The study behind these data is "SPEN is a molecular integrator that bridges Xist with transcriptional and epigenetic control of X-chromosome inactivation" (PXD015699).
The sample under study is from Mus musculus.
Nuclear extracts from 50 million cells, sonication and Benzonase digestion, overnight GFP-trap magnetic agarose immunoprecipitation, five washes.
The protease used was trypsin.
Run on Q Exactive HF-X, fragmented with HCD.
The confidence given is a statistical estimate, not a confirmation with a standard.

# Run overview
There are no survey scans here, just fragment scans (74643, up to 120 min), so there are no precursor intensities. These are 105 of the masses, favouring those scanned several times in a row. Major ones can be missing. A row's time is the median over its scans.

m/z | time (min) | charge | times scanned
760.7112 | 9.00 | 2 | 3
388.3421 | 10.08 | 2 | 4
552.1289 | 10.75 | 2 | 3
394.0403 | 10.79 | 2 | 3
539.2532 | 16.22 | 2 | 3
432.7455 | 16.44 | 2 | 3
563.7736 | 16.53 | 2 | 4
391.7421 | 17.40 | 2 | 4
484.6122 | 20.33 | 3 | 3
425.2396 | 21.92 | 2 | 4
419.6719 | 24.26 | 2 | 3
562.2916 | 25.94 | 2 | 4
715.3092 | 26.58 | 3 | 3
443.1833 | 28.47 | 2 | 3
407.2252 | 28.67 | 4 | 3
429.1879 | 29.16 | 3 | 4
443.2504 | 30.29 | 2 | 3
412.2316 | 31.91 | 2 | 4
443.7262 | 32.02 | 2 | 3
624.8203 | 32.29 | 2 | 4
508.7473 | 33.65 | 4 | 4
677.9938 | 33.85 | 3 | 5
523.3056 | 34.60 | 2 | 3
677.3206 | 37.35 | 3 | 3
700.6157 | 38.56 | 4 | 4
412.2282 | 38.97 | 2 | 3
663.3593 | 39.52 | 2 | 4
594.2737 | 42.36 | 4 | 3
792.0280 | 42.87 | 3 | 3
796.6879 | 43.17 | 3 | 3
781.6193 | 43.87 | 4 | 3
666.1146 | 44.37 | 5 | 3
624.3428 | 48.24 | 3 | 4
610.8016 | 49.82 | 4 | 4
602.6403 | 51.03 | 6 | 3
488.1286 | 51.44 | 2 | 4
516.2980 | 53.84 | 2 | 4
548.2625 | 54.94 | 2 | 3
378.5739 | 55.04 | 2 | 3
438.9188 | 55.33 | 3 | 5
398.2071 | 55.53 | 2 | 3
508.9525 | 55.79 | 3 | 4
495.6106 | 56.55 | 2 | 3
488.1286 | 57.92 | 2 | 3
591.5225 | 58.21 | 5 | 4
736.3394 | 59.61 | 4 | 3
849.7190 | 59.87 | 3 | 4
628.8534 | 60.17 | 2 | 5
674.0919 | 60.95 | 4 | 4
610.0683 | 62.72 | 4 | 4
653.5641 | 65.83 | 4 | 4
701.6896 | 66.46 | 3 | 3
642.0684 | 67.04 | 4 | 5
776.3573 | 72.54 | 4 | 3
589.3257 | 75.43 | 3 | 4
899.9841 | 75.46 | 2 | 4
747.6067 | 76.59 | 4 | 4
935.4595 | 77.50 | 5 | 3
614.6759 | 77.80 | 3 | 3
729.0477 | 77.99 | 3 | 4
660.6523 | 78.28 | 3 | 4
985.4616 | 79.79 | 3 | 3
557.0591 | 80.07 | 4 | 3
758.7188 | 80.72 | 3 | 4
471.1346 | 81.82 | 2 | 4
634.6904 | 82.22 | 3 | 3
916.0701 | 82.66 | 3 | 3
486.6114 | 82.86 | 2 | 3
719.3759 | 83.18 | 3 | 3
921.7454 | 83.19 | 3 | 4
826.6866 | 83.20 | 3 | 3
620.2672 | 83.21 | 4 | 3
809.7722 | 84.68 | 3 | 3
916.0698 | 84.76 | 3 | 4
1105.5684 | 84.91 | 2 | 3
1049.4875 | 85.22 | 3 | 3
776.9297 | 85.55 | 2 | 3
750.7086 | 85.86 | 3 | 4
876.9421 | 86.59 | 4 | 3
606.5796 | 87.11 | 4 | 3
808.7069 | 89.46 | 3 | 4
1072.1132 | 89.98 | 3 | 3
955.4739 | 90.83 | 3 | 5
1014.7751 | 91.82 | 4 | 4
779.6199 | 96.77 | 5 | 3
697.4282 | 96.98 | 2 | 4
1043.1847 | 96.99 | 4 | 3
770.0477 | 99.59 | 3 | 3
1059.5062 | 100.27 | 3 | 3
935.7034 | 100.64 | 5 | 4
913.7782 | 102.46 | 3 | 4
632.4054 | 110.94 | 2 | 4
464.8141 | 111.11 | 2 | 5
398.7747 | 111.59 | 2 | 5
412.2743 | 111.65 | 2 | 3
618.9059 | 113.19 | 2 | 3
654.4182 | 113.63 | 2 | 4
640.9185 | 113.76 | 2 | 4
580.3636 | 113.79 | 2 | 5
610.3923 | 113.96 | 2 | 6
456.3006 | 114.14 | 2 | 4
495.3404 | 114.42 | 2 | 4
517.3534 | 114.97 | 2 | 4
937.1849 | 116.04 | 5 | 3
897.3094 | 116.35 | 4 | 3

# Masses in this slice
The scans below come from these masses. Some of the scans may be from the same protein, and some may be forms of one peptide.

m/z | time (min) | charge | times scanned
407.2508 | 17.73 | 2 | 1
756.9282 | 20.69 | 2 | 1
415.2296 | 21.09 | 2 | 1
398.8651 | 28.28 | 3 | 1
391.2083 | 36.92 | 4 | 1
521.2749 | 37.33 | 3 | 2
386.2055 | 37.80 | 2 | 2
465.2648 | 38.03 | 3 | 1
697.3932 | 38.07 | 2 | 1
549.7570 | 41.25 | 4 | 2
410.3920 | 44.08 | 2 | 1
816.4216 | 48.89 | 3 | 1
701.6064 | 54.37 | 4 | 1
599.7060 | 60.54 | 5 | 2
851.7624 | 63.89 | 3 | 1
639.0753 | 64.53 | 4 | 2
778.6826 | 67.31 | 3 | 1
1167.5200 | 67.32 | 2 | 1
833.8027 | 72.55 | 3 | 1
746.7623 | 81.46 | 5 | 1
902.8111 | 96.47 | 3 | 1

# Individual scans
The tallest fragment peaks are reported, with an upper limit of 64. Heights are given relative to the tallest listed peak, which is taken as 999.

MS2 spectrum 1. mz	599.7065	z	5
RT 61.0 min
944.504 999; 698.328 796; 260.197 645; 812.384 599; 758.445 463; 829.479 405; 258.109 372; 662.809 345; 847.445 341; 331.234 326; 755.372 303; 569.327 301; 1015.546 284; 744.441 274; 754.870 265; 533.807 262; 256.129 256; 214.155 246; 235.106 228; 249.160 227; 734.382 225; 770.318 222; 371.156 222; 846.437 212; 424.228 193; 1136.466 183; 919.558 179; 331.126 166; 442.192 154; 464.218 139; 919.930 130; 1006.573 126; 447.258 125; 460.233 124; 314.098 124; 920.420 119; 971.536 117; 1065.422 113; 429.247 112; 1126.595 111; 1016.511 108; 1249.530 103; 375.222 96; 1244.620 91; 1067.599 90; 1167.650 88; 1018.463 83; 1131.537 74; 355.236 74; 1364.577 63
Possible sequences: no reliable match

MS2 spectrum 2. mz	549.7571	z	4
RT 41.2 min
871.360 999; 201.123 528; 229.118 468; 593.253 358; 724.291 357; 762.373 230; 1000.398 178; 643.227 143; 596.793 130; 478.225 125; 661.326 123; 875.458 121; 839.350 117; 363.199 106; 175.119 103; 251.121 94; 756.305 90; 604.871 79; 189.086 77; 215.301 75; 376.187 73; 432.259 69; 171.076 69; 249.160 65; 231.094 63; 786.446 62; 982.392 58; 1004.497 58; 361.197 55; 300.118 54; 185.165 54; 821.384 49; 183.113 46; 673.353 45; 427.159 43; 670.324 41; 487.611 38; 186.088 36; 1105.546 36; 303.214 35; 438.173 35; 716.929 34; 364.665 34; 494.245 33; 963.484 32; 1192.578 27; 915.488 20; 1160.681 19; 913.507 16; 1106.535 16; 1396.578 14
Possible sequences:
1) SESHSDLTFSTELTNDERK - 0.99
Annotated peaks:
* 303.21 = y2+ +RK
* 432.26 = y3+ +E
* 661.33 = y5+ +ND
* 762.37 = y6+ +T
* 875.46 = y7+ +L
* 1004.50 = y8+ +E
* 1105.55 = y9+ +T
* 1192.58 = y10+ +S
* 596.79 = y10++
* 670.32 = y11++ +F
* 643.23 = b6+
* 756.31 = b7+ +L
* 494.25 = y8-NH3++
* 839.35 = b8-H2O+
* 189.09 = a2+
* 427.16 = int. SHSD
Likely also present: VEFMDDTSR [z=2] - y1+ 175.12, b2+ 229.12, y3+ 363.20, b3+ 376.19, y4+ 478.23, y5+ 593.25, y6+ 724.29, y7+ 871.36, y8+ 1000.40

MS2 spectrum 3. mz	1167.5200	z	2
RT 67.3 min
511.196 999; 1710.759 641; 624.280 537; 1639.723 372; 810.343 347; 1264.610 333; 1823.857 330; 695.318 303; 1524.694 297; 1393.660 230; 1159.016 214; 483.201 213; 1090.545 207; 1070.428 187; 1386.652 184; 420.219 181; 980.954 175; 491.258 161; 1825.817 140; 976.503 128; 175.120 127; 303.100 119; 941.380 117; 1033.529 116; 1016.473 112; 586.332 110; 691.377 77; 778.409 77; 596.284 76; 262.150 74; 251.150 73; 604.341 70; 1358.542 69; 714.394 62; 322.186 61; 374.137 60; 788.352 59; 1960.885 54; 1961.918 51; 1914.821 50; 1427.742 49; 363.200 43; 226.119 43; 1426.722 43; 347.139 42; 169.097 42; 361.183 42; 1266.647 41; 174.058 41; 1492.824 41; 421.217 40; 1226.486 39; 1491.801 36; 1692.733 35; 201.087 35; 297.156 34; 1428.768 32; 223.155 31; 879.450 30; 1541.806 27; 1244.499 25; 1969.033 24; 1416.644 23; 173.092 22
Possible sequences:
1) [+42.0106]-MEAHLADMESSGGPTSSLAGTSR - 0.99
Annotated peaks:
* 175.12 = y1+ +R
* 262.15 = y2+ +S
* 363.20 = y3+ +T
* 420.22 = y4+ +G
* 491.26 = y5+ +A
* 604.34 = y6+ +L
* 691.38 = y7+ +S
* 778.41 = y8+ +S
* 879.45 = y9+ +T
* 976.50 = y10+ +P
* 1033.53 = y11+ +G
* 1090.55 = y12+ +G
* 1264.61 = y14+ +SS
* 1393.66 = y15+ +E
* 1524.69 = y16+ +M
* 1639.72 = y17+ +D
* 1710.76 = y18+ +A
* 1823.86 = y19+ +L
* 1960.89 = y20+ +H
* 980.95 = y20++
* 1016.47 = y21++ +A
* 174.06 = b1+ +[+42.0106]-M
* 303.10 = b2+ +E
* 374.14 = b3+ +A
* 511.20 = b4+ +H
* 624.28 = b5+ +L
* 695.32 = b6+ +A
* 810.34 = b7+ +D
* 941.38 = b8+ +M
* 1070.43 = b9+ +E
* 1244.50 = b11+ +SS
* 1358.54 = b13+ +GG
* 1914.82 = b19+
* 586.33 = y6-H2O+
* 1692.73 = y18-H2O+
* 1226.49 = b11-H2O+
* 483.20 = a4+
* 596.28 = a5+
* 1159.02 = precursor-NH3++
* 173.09 = int. EA-CO
* 201.09 = int. EA
* 223.16 = int. HL-CO
* 251.15 = int. HL
* 322.19 = int. AHL

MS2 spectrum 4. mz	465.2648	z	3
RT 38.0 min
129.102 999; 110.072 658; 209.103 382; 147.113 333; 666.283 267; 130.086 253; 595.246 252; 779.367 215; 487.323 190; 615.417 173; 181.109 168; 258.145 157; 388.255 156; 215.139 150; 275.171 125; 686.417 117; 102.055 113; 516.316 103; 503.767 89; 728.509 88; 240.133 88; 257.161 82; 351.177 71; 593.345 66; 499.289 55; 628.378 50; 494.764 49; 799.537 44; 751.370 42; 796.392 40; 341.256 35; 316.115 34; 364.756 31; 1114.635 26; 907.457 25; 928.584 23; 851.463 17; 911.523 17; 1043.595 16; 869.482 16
Possible sequences:
1) HAAADEALKVLQK - 0.99
Annotated peaks:
* 147.11 = y1+ +K
* 275.17 = y2+ +Q
* 388.26 = y3+ +L
* 487.32 = y4+ +V
* 615.42 = y5+ +K
* 728.51 = y6+ +L
* 364.76 = y6++
* 799.54 = y7+ +A
* 928.58 = y8+ +E
* 1114.64 = y10+ +AD
* 593.35 = y11++ +A
* 209.10 = b2+ +HA
* 351.18 = b4+ +AA
* 595.25 = b6+ +DE
* 666.28 = b7+ +A
* 779.37 = b8+ +L
* 907.46 = b9+ +K
* 503.77 = b10++ +V
* 129.10 = y1-H2O+
* 130.09 = y1-NH3+
* 257.16 = y2-H2O+
* 258.15 = y2-NH3+
* 494.76 = b10-H2O++
* 181.11 = a2+
* 751.37 = a8+
* 316.12 = int. ADE
* 341.26 = int. LKV
* 102.06 = imm E
* 110.07 = imm H

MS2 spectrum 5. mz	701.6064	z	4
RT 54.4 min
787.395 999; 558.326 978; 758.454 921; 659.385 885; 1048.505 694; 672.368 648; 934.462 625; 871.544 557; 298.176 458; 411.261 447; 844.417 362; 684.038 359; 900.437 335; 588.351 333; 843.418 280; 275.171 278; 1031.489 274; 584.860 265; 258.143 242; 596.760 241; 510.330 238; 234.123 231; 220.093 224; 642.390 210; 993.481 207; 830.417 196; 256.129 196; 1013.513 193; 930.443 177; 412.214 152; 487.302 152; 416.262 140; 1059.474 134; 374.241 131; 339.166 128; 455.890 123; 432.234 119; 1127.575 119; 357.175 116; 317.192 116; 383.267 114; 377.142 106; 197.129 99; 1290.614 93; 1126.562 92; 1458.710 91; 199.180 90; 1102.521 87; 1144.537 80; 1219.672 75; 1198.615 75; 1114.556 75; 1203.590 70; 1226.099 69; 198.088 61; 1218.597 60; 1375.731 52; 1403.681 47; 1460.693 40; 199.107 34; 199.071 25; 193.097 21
Possible sequences:
1) LAPASTMASQRPVSSTGINFDNPSVQK - 0.90
Annotated peaks:
* 275.17 = y2+ +QK
* 374.24 = y3+ +V
* 558.33 = y5+ +PS
* 672.37 = y6+ +N
* 787.40 = y7+ +D
* 934.46 = y8+ +F
* 1048.51 = y9+ +N
* 1226.10 = y23++
* 258.14 = y2-NH3+
* 256.13 = int. PAS
* 357.18 = int. PAST
* 377.14 = int. NFD
Likely also present: IVKDGEEEIVYAVDFNHK [z=3] - y7+ 830.42, b8+ 900.44, y8+ 993.48, b9+ 1013.51

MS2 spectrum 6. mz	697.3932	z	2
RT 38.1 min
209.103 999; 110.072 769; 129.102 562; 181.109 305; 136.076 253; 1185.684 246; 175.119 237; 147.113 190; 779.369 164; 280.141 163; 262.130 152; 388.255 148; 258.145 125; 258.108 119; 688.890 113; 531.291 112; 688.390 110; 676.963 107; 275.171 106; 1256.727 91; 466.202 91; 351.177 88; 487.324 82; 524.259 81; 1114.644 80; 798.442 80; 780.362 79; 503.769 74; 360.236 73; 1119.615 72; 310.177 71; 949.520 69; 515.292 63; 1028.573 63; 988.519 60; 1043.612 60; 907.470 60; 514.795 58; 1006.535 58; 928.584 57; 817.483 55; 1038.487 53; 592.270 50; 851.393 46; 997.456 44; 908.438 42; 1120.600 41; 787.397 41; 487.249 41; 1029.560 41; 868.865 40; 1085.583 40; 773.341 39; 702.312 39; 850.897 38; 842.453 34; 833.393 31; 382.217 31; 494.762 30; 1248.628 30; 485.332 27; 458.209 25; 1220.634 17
Same neutral mass as scan 4, in a different charge state and at about the same time. Shared peaks include scan 4's b9+, b10++, y1+, y2+, y3+, y4+, y8+ and y10+.
Possible sequences:
1) HAAADEALKVLQK - 0.99
Annotated peaks:
* 147.11 = y1+ +K
* 275.17 = y2+ +Q
* 388.26 = y3+ +L
* 487.32 = y4+ +V
* 928.58 = y8+
* 1043.61 = y9+ +D
* 1114.64 = y10+ +A
* 1185.68 = y11+ +A
* 1256.73 = y12+ +A
* 209.10 = b2+ +HA
* 280.14 = b3+ +A
* 351.18 = b4+ +A
* 466.20 = b5+ +D
* 779.37 = b8+ +EAL
* 907.47 = b9+ +K
* 1006.54 = b10+ +V
* 503.77 = b10++
* 1119.62 = b11+ +L
* 129.10 = y1-H2O+
* 258.15 = y2-NH3+
* 262.13 = b3-H2O+
* 988.52 = b10-H2O+
* 494.76 = b10-H2O++
* 181.11 = a2+
* 688.39 = precursor-H2O++
* 258.11 = int. AAD
* 110.07 = imm H
* 688.89 = precursor-H2O++ M+1

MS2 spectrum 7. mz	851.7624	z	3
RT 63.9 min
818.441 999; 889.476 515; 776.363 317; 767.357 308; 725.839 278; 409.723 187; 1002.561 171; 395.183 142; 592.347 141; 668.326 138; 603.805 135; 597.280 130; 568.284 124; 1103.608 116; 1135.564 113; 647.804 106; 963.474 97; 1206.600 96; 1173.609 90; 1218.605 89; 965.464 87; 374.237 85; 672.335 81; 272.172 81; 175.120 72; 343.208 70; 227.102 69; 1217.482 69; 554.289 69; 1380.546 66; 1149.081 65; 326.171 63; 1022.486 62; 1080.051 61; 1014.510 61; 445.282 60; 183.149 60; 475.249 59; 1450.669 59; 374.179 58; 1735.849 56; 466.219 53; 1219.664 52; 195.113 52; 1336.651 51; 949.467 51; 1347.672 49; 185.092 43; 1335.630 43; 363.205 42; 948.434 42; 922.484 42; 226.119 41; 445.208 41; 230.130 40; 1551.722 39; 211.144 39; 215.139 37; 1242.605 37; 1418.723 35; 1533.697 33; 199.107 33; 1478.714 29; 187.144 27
Possible sequences:
1) WAHAVREDGLAEDTLAPEFANLK - 0.99
Annotated peaks:
* 374.24 = y3+ +NLK
* 445.28 = y4+ +A
* 592.35 = y5+ +F
* 818.44 = y7+ +PE
* 409.72 = y7++
* 889.48 = y8+ +A
* 1002.56 = y9+ +L
* 1103.61 = y10+ +T
* 1347.67 = y12+ +ED
* 1418.72 = y13+ +A
* 1080.05 = y20++
* 395.18 = b3+ +WAH
* 466.22 = b4+ +A
* 965.46 = b8+
* 1022.49 = b9+ +G
* 1135.56 = b10+ +L
* 568.28 = b10++
* 1206.60 = b11+ +A
* 603.81 = b11++
* 1335.63 = b12+ +E
* 668.33 = b12++
* 1450.67 = b13+ +D
* 725.84 = b13++
* 1551.72 = b14+ +T
* 776.36 = b14++
* 1735.85 = b16+ +LA
* 948.43 = b8-NH3+
* 1533.70 = b14-H2O+
* 767.36 = b14-H2O++
* 230.13 = a2+
* 187.14 = int. TL-CO
* 199.11 = int. PE-CO
* 215.14 = int. TL
* 227.10 = int. PE
* 445.21 = int. APEF
* 672.34 = int. PEFANL

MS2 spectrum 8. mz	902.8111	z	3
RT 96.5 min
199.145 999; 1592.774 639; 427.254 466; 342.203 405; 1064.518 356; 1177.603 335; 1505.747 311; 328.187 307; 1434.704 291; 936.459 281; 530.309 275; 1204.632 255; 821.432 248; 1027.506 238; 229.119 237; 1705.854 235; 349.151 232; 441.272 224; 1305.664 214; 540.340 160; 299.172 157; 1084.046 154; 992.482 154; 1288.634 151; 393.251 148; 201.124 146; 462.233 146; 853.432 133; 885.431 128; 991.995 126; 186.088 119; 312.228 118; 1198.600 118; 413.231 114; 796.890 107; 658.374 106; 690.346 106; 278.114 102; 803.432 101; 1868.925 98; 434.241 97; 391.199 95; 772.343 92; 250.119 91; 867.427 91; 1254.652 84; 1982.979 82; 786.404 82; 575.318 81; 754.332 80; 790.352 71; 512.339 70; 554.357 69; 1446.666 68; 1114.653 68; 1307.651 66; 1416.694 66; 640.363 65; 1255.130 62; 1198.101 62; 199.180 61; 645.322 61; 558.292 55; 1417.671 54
Possible sequences:
1) VVLDILANYLSAEQLQDYQHFVK - 0.99
Annotated peaks:
* 393.25 = y3+ +FVK
* 530.31 = y4+ +H
* 658.37 = y5+ +Q
* 821.43 = y6+ +Y
* 936.46 = y7+ +D
* 1064.52 = y8+ +Q
* 1177.60 = y9+ +L
* 1305.66 = y10+ +Q
* 1434.70 = y11+ +E
* 1505.75 = y12+ +A
* 1592.77 = y13+ +S
* 796.89 = y13++
* 1705.85 = y14+ +L
* 853.43 = y14++
* 1868.93 = y15+ +Y
* 1982.98 = y16+ +N
* 992.00 = y16++
* 1027.51 = y17++ +A
* 1084.05 = y18++ +L
* 1198.10 = y20++ +DI
* 1254.65 = y21++ +L
* 199.15 = b2+ +VV
* 312.23 = b3+ +L
* 427.25 = b4+ +D
* 540.34 = b5+ +I
* 1114.65 = b10+
* 1288.63 = y10-NH3+
* 1416.69 = y11-H2O+
* 1417.67 = y11-NH3+
* 186.09 = int. AN
* 201.12 = int. LS
* 229.12 = int. LD
* 250.12 = int. NY-CO
* 278.11 = int. NY
* 299.17 = int. LAN
* 328.19 = int. VLD
* 342.20 = int. LDI
* 349.15 = int. ANY
* 391.20 = int. NYL
* 441.27 = int. VLDI
* 462.23 = int. LANY
* 1198.60 = y20++ M+1

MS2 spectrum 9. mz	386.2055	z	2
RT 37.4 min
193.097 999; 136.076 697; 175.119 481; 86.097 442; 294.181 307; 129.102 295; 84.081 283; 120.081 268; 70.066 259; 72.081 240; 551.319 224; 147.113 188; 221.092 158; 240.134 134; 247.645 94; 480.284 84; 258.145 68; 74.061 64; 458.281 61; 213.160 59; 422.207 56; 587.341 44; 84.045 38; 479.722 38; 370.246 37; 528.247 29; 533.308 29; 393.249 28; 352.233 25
Possible sequences:
1) GYASVFK - 0.99
Annotated peaks:
* 147.11 = y1+ +K
* 294.18 = y2+ +F
* 393.25 = y3+ +V
* 480.28 = y4+ +S
* 551.32 = y5+ +A
* 221.09 = b2+ +GY
* 129.10 = y1-H2O+
* 533.31 = y5-H2O+
* 193.10 = a2+
* 240.13 = int. ASV-H2O
* 258.15 = int. ASV
* 72.08 = imm V
* 84.08 = imm K-NH3
* 120.08 = imm F
* 136.08 = imm Y

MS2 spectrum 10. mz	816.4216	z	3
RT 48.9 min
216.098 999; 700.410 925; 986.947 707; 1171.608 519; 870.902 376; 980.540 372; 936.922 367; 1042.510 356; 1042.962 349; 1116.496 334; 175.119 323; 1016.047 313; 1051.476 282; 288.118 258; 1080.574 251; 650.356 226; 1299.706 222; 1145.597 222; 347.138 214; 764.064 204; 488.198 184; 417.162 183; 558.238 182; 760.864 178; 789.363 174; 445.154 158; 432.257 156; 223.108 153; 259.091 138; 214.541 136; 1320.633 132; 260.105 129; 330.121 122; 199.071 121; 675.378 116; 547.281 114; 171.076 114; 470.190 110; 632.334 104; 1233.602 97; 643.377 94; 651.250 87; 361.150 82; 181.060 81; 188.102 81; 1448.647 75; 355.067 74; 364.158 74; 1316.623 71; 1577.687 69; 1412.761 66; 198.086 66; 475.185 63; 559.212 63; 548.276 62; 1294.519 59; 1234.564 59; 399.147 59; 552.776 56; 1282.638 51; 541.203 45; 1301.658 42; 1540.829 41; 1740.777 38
Possible sequences:
1) SAEEAYKQQIKEDNIGNQLLR - 0.99
Annotated peaks:
* 175.12 = y1+ +R
* 643.38 = y5+
* 700.41 = y6+ +G
* 1171.61 = y10+
* 1299.71 = y11+ +K
* 650.36 = y11++
* 1412.76 = y12+ +I
* 1540.83 = y13+ +Q
* 980.54 = y16++ +YKQ
* 1016.05 = y17++ +A
* 1080.57 = y18++ +E
* 288.12 = b3+ +SAE
* 417.16 = b4+ +E
* 488.20 = b5+ +A
* 651.25 = b6+ +Y
* 760.86 = b13++
* 399.15 = b4-H2O+
* 470.19 = b5-H2O+
Likely also present: TNMQTMYEQSEWGWKDREK [z=3] - b2+ 216.10, b3+ 347.14, y3+ 432.26, y4+ 547.28, y5+ 675.38, y9+ 1233.60, y10+ 1320.63

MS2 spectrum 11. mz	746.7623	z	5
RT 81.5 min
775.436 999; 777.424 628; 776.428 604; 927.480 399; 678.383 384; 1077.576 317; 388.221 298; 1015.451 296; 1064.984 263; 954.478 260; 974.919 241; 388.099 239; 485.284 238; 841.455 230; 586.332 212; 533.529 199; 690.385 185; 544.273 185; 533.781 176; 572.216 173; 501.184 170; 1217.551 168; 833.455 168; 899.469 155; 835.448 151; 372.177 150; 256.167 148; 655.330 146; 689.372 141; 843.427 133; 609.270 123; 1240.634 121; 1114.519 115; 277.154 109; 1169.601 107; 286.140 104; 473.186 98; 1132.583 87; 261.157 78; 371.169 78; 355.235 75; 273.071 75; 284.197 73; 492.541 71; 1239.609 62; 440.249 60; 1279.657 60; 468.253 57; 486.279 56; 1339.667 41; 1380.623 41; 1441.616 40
Possible sequences: unknown

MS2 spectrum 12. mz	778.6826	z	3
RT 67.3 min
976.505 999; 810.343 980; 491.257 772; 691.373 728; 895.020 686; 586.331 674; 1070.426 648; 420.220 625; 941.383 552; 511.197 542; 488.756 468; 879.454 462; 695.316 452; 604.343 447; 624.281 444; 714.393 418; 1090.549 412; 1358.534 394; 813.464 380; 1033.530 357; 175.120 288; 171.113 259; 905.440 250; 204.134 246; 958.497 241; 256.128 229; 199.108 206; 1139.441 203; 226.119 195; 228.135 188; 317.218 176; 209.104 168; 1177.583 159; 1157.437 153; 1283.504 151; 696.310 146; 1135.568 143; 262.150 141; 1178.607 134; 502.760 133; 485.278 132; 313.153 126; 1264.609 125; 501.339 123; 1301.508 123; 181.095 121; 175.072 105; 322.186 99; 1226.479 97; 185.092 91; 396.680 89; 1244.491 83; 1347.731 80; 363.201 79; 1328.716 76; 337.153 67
The same neutral mass as scan 3, in a different charge state and at about the same time. The peaks in common include scan 3's y5+, y6+, y7+, y9+, y10+, y11+, y12+ and y14+.
Possible sequences:
1) [+42.0106]-MEAHLADMESSGGPTSSLAGTSR - 0.99
Annotated peaks:
* 175.12 = y1+ +R
* 262.15 = y2+ +S
* 363.20 = y3+ +T
* 420.22 = y4+ +G
* 491.26 = y5+ +A
* 604.34 = y6+ +L
* 691.37 = y7+ +S
* 879.45 = y9+ +TS
* 976.51 = y10+ +P
* 488.76 = y10++
* 1033.53 = y11+ +G
* 1090.55 = y12+ +G
* 1177.58 = y13+ +S
* 1264.61 = y14+ +S
* 511.20 = b4+
* 624.28 = b5+ +L
* 695.32 = b6+ +A
* 810.34 = b7+ +D
* 941.38 = b8+ +M
* 1070.43 = b9+ +E
* 1244.49 = b11+ +SS
* 1301.51 = b12+ +G
* 1358.53 = b13+ +G
* 586.33 = y6-H2O+
* 958.50 = y10-H2O+
* 1139.44 = b10-H2O+
* 1226.48 = b11-H2O+
* 1283.50 = b12-H2O+
* 171.11 = int. PT-CO
* 175.07 = int. SS
* 181.10 = int. PT-H2O
* 199.11 = int. PT
* 209.10 = int. AH
* 256.13 = int. GPT
* 313.15 = int. GGPT
* 322.19 = int. AHL

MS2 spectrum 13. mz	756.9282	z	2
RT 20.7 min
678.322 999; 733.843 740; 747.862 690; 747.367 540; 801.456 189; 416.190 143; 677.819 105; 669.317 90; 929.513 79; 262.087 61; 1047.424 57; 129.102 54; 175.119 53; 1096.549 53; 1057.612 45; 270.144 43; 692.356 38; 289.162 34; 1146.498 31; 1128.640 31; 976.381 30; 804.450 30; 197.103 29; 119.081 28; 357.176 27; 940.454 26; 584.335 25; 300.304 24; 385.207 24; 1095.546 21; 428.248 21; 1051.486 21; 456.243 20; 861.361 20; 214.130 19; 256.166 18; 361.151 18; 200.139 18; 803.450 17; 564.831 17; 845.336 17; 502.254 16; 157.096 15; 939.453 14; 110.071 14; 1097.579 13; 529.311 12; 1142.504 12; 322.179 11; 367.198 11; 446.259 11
Possible sequences:
1) VGVEAKQP[+15.9949]NSAIRK - 0.35
2) something unlisted - 0.65
Annotated peaks:
* 801.46 = y7+
* 929.51 = y8+ +Q
* 1057.61 = y9+ +K
* 529.31 = y9++
* 1128.64 = y10+ +A
* 564.83 = y10++
* 157.10 = b2+ +VG
* 256.17 = b3+ +V
* 385.21 = b4+ +E
* 456.24 = b5+ +A
* 584.34 = b6+ +K
* 1097.58 = b11+
* 367.20 = b4-H2O+
* 129.10 = a2+
* 428.25 = a5+

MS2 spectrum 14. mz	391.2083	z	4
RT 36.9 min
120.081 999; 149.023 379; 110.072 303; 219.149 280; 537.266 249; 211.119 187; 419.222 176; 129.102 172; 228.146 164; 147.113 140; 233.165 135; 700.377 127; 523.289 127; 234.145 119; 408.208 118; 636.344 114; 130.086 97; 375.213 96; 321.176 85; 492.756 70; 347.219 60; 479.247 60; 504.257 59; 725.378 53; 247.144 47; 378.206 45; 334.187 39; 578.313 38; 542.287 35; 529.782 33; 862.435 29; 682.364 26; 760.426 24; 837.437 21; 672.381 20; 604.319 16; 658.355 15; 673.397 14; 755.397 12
Possible sequences:
1) ARFEPVHFVASSSK - 0.99
Annotated peaks:
* 147.11 = y1+ +K
* 234.15 = y2+ +S
* 321.18 = y3+ +S
* 408.21 = y4+ +S
* 479.25 = y5+ +A
* 578.31 = y6+ +V
* 725.38 = y7+ +F
* 862.44 = y8+ +H
* 529.78 = y10++ +PV
* 228.15 = b2+ +AR
* 375.21 = b3+ +F
* 504.26 = b4+ +E
* 700.38 = b6+ +PV
* 837.44 = b7+ +H
* 419.22 = b7++
* 492.76 = b8++ +F
* 542.29 = b9++ +V
* 129.10 = y1-H2O+
* 130.09 = y1-NH3+
* 211.12 = b2-NH3+
* 682.36 = b6-H2O+
* 347.22 = a3+
* 672.38 = a6+
* 219.15 = int. FV-CO
* 247.14 = int. FV
* 334.19 = int. PVH
* 110.07 = imm H
* 120.08 = imm F

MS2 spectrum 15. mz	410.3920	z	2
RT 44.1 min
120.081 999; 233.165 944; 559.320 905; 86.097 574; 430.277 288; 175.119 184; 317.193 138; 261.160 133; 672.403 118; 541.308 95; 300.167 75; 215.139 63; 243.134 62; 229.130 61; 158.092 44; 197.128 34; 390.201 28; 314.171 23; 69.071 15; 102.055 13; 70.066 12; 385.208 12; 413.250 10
Possible sequences: no confident match
Some peaks fit a peptide that may have been co-isolated: FIEIAAR [z=2] - y1+ 175.12, b2+ 261.16, y3+ 317.19, b3+ 390.20, y4+ 430.28, y5+ 559.32, y6+ 672.40

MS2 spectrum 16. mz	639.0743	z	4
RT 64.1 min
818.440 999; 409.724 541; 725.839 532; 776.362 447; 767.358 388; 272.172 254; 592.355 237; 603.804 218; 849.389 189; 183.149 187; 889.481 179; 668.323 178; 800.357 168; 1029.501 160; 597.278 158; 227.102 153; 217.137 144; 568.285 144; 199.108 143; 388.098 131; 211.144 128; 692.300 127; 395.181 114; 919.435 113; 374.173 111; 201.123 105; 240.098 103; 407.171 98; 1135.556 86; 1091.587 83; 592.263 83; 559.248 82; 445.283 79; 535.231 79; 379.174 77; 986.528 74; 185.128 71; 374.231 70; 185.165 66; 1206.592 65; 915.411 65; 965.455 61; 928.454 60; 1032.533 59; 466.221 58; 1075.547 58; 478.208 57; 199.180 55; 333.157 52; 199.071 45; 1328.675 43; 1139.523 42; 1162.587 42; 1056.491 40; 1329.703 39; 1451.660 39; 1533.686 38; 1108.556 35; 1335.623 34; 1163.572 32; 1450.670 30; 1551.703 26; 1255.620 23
Same neutral mass as scan 7, in a different charge state and at about the same time. The peaks in common include scan 7's b13++, b14+, b14++, y4+, y5+, y7+, y7++ and y8+.
Possible sequences:
1) WAHAVREDGLAEDTLAPEFANLK - 0.99
Annotated peaks:
* 445.28 = y4+
* 592.36 = y5+ +F
* 818.44 = y7+ +PE
* 409.72 = y7++
* 889.48 = y8+ +A
* 395.18 = b3+ +WAH
* 466.22 = b4+ +A
* 965.46 = b8+
* 1135.56 = b10+ +GL
* 568.29 = b10++
* 1206.59 = b11+ +A
* 603.80 = b11++
* 1335.62 = b12+ +E
* 668.32 = b12++
* 1450.67 = b13+ +D
* 725.84 = b13++
* 1551.70 = b14+ +T
* 776.36 = b14++
* 1533.69 = b14-H2O+
* 767.36 = b14-H2O++
* 185.13 = int. LA
* 199.11 = int. PE-CO
* 227.10 = int. PE
* 333.16 = int. FAN
* 374.17 = int. PEF
* 559.25 = int. PEFAN

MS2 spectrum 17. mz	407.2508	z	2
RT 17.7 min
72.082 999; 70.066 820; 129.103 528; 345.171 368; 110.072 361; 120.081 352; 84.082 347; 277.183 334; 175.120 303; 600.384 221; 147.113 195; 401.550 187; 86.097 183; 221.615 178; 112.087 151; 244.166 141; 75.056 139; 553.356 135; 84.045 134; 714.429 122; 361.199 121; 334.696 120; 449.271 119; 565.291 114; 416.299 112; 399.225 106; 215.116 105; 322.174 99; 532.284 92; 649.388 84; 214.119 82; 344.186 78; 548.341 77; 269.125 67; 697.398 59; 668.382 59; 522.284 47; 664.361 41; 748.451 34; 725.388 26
Possible sequences:
1) VNSIRPK - 0.90
Annotated peaks:
* 147.11 = y1+ +K
* 244.17 = y2+ +P
* 600.38 = y5+ +SIR
* 714.43 = y6+ +N
* 214.12 = b2+ +VN
* 129.10 = y1-H2O+
* 697.40 = y6-NH3+
* 70.07 = imm P
* 72.08 = imm V
* 84.08 = imm K-NH3
* 86.10 = imm L/I
* 112.09 = imm R-NH3

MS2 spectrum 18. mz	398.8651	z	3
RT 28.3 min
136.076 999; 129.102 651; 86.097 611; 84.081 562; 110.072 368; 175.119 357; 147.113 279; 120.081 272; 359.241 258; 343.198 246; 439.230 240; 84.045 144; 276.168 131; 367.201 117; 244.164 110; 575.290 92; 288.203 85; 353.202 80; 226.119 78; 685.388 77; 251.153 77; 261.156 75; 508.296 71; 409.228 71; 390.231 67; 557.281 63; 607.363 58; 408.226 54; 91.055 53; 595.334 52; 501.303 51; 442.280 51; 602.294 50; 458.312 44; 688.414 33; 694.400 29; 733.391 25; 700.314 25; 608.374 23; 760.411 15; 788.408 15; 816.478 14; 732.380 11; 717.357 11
Possible sequences:
1) KFSETYYTR - 0.95
Annotated peaks:
* 175.12 = y1+ +R
* 439.23 = y3+ +YT
* 602.29 = y4+ +Y
* 276.17 = b2+ +KF
* 575.29 = b5-H2O+
* 84.05 = imm E-H2O
* 84.08 = imm K-NH3
* 120.08 = imm F
* 136.08 = imm Y

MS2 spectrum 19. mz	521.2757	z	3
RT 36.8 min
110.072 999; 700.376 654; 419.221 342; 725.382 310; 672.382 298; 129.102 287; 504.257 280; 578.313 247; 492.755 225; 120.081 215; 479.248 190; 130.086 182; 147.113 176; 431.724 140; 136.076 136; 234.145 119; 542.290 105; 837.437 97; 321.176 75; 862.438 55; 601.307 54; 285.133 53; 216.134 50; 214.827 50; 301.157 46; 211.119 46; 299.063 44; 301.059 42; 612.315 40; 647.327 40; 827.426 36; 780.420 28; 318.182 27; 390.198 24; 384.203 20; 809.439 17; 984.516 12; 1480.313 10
The same neutral mass as scan 14, in a different charge state and at about the same time. Shared peaks include that scan's b9++, y1+, y2+, y3+, y5+, y6+, y7+ and y8+.
Possible sequences:
1) ARFEPVHFVASSSK - 0.99
Annotated peaks:
* 147.11 = y1+ +K
* 234.15 = y2+ +S
* 321.18 = y3+ +S
* 479.25 = y5+ +AS
* 578.31 = y6+ +V
* 725.38 = y7+ +F
* 862.44 = y8+ +H
* 431.72 = y8++
* 504.26 = b4+
* 601.31 = b5+ +P
* 301.16 = b5++
* 700.38 = b6+ +V
* 837.44 = b7+ +H
* 419.22 = b7++
* 492.76 = b8++ +F
* 542.29 = b9++ +V
* 129.10 = y1-H2O+
* 130.09 = y1-NH3+
* 216.13 = y2-H2O+
* 390.20 = y4-H2O+
* 211.12 = b2-NH3+
* 612.32 = b11-H2O++
* 672.38 = a6+
* 809.44 = a7+
* 285.13 = int. HF
* 318.18 = int. FVA
* 384.20 = int. VHF
* 110.07 = imm H
* 120.08 = imm F

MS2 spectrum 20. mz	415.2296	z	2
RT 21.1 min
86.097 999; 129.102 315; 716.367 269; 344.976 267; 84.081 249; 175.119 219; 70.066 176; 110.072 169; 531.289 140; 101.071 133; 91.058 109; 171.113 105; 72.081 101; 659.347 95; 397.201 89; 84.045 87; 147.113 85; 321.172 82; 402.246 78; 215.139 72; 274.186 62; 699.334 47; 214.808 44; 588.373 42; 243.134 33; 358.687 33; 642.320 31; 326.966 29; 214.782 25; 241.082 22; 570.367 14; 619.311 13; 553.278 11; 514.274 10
Possible sequences:
1) LGQEQVR - 0.99
Annotated peaks:
* 175.12 = y1+ +R
* 274.19 = y2+ +V
* 402.25 = y3+ +Q
* 531.29 = y4+ +E
* 659.35 = y5+ +Q
* 716.37 = y6+ +G
* 358.69 = y6++
* 171.11 = b2+ +LG
* 642.32 = y5-NH3+
* 321.17 = y5-H2O++
* 72.08 = imm V
* 84.05 = imm E-H2O
* 86.10 = imm L/I
* 101.07 = imm Q

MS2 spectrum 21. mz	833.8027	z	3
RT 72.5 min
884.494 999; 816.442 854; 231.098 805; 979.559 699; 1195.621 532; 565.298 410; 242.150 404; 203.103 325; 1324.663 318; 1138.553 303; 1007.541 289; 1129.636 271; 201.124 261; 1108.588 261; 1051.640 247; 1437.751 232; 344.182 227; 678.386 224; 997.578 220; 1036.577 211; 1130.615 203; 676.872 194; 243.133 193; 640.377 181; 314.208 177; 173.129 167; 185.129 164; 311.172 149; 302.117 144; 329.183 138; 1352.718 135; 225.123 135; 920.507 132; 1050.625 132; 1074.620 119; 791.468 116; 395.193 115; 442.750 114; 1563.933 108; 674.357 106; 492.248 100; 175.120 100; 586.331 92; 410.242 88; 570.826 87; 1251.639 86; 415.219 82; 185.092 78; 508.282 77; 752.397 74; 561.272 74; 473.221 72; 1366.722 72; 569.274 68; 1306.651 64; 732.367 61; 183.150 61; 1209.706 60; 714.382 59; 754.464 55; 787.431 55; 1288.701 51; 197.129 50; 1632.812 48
Possible sequences:
1) LQSVNPPEAPKELVIPLIQNGSR - 0.99
Annotated peaks:
* 175.12 = y1+ +R
* 561.27 = y5+
* 674.36 = y6+ +I
* 787.43 = y7+ +L
* 884.49 = y8+ +P
* 442.75 = y8++
* 997.58 = y9+ +I
* 1563.93 = y14+
* 979.56 = y18++
* 1036.58 = y19++ +N
* 1129.64 = y21++ +SV
* 242.15 = b2+ +LQ
* 329.18 = b3+ +S
* 225.12 = b2-NH3+
* 311.17 = b3-H2O+
* 410.24 = b4-H2O+
* 395.19 = int. PPEA
* 492.25 = int. PPEAP

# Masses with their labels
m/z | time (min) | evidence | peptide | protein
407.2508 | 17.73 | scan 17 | VNSIRPK | Gpkow
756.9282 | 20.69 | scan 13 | VGVEAKQP[+15.9949]NSAIRK (only a guess) | Rps23, if the peptide is right
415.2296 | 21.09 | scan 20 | LGQEQVR | Shroom3
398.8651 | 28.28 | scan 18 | KFSETYYTR | Zmym5
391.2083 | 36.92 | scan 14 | ARFEPVHFVASSSK | Nkrf
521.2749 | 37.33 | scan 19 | ARFEPVHFVASSSK | Nkrf
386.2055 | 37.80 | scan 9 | GYASVFK | Nabp2
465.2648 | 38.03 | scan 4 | HAAADEALKVLQK | Nkrf
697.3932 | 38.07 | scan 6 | HAAADEALKVLQK | Nkrf
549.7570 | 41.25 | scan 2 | SESHSDLTFSTELTNDERK | Nkrf
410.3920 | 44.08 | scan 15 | unknown | -
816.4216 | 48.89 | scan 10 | SAEEAYKQQIKEDNIGNQLLR | Nkrf
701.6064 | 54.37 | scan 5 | LAPASTMASQRPVSSTGINFDNPSVQK | Ncoa5
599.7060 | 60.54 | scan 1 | unknown | -
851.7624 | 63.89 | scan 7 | WAHAVREDGLAEDTLAPEFANLK | Shroom3
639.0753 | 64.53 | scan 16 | WAHAVREDGLAEDTLAPEFANLK | Shroom3
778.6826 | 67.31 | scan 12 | [+42.0106]-MEAHLADMESSGGPTSSLAGTSR | Zmym5
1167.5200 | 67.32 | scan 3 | [+42.0106]-MEAHLADMESSGGPTSSLAGTSR | Zmym5
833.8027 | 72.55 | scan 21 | LQSVNPPEAPKELVIPLIQNGSR | Gpkow
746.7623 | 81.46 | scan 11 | unknown | -
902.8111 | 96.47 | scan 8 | VVLDILANYLSAEQLQDYQHFVK | Shroom3

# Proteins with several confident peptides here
- Scans 2, 4, 6, 10, 14 and 19: 4 peptides of NF-kappa-B-repressing factor (Nkrf, Q8BY02). These scans cover residues 55-68, 399-411, 540-560 and 616-634 of its 690 residues.
- Scans 3, 12 and 18: 2 peptides of Zinc finger MYM-type protein 5 (Zmym5, Q3U2E2). These scans cover residues 1-23 and 523-531 of its 627 residues.
- Scans 7, 8, 16 and 20: 3 peptides of Protein Shroom3 (Shroom3, Q9QXN0). These scans cover residues 1427-1449, 1894-1916 and 1934-1940 of its 1986 residues.
- Scans 17 and 21: 2 peptides of G-patch domain and KOW motifs-containing protein (Gpkow, Q56A08). These scans cover residues 55-77 and 195-201 of its 488 residues.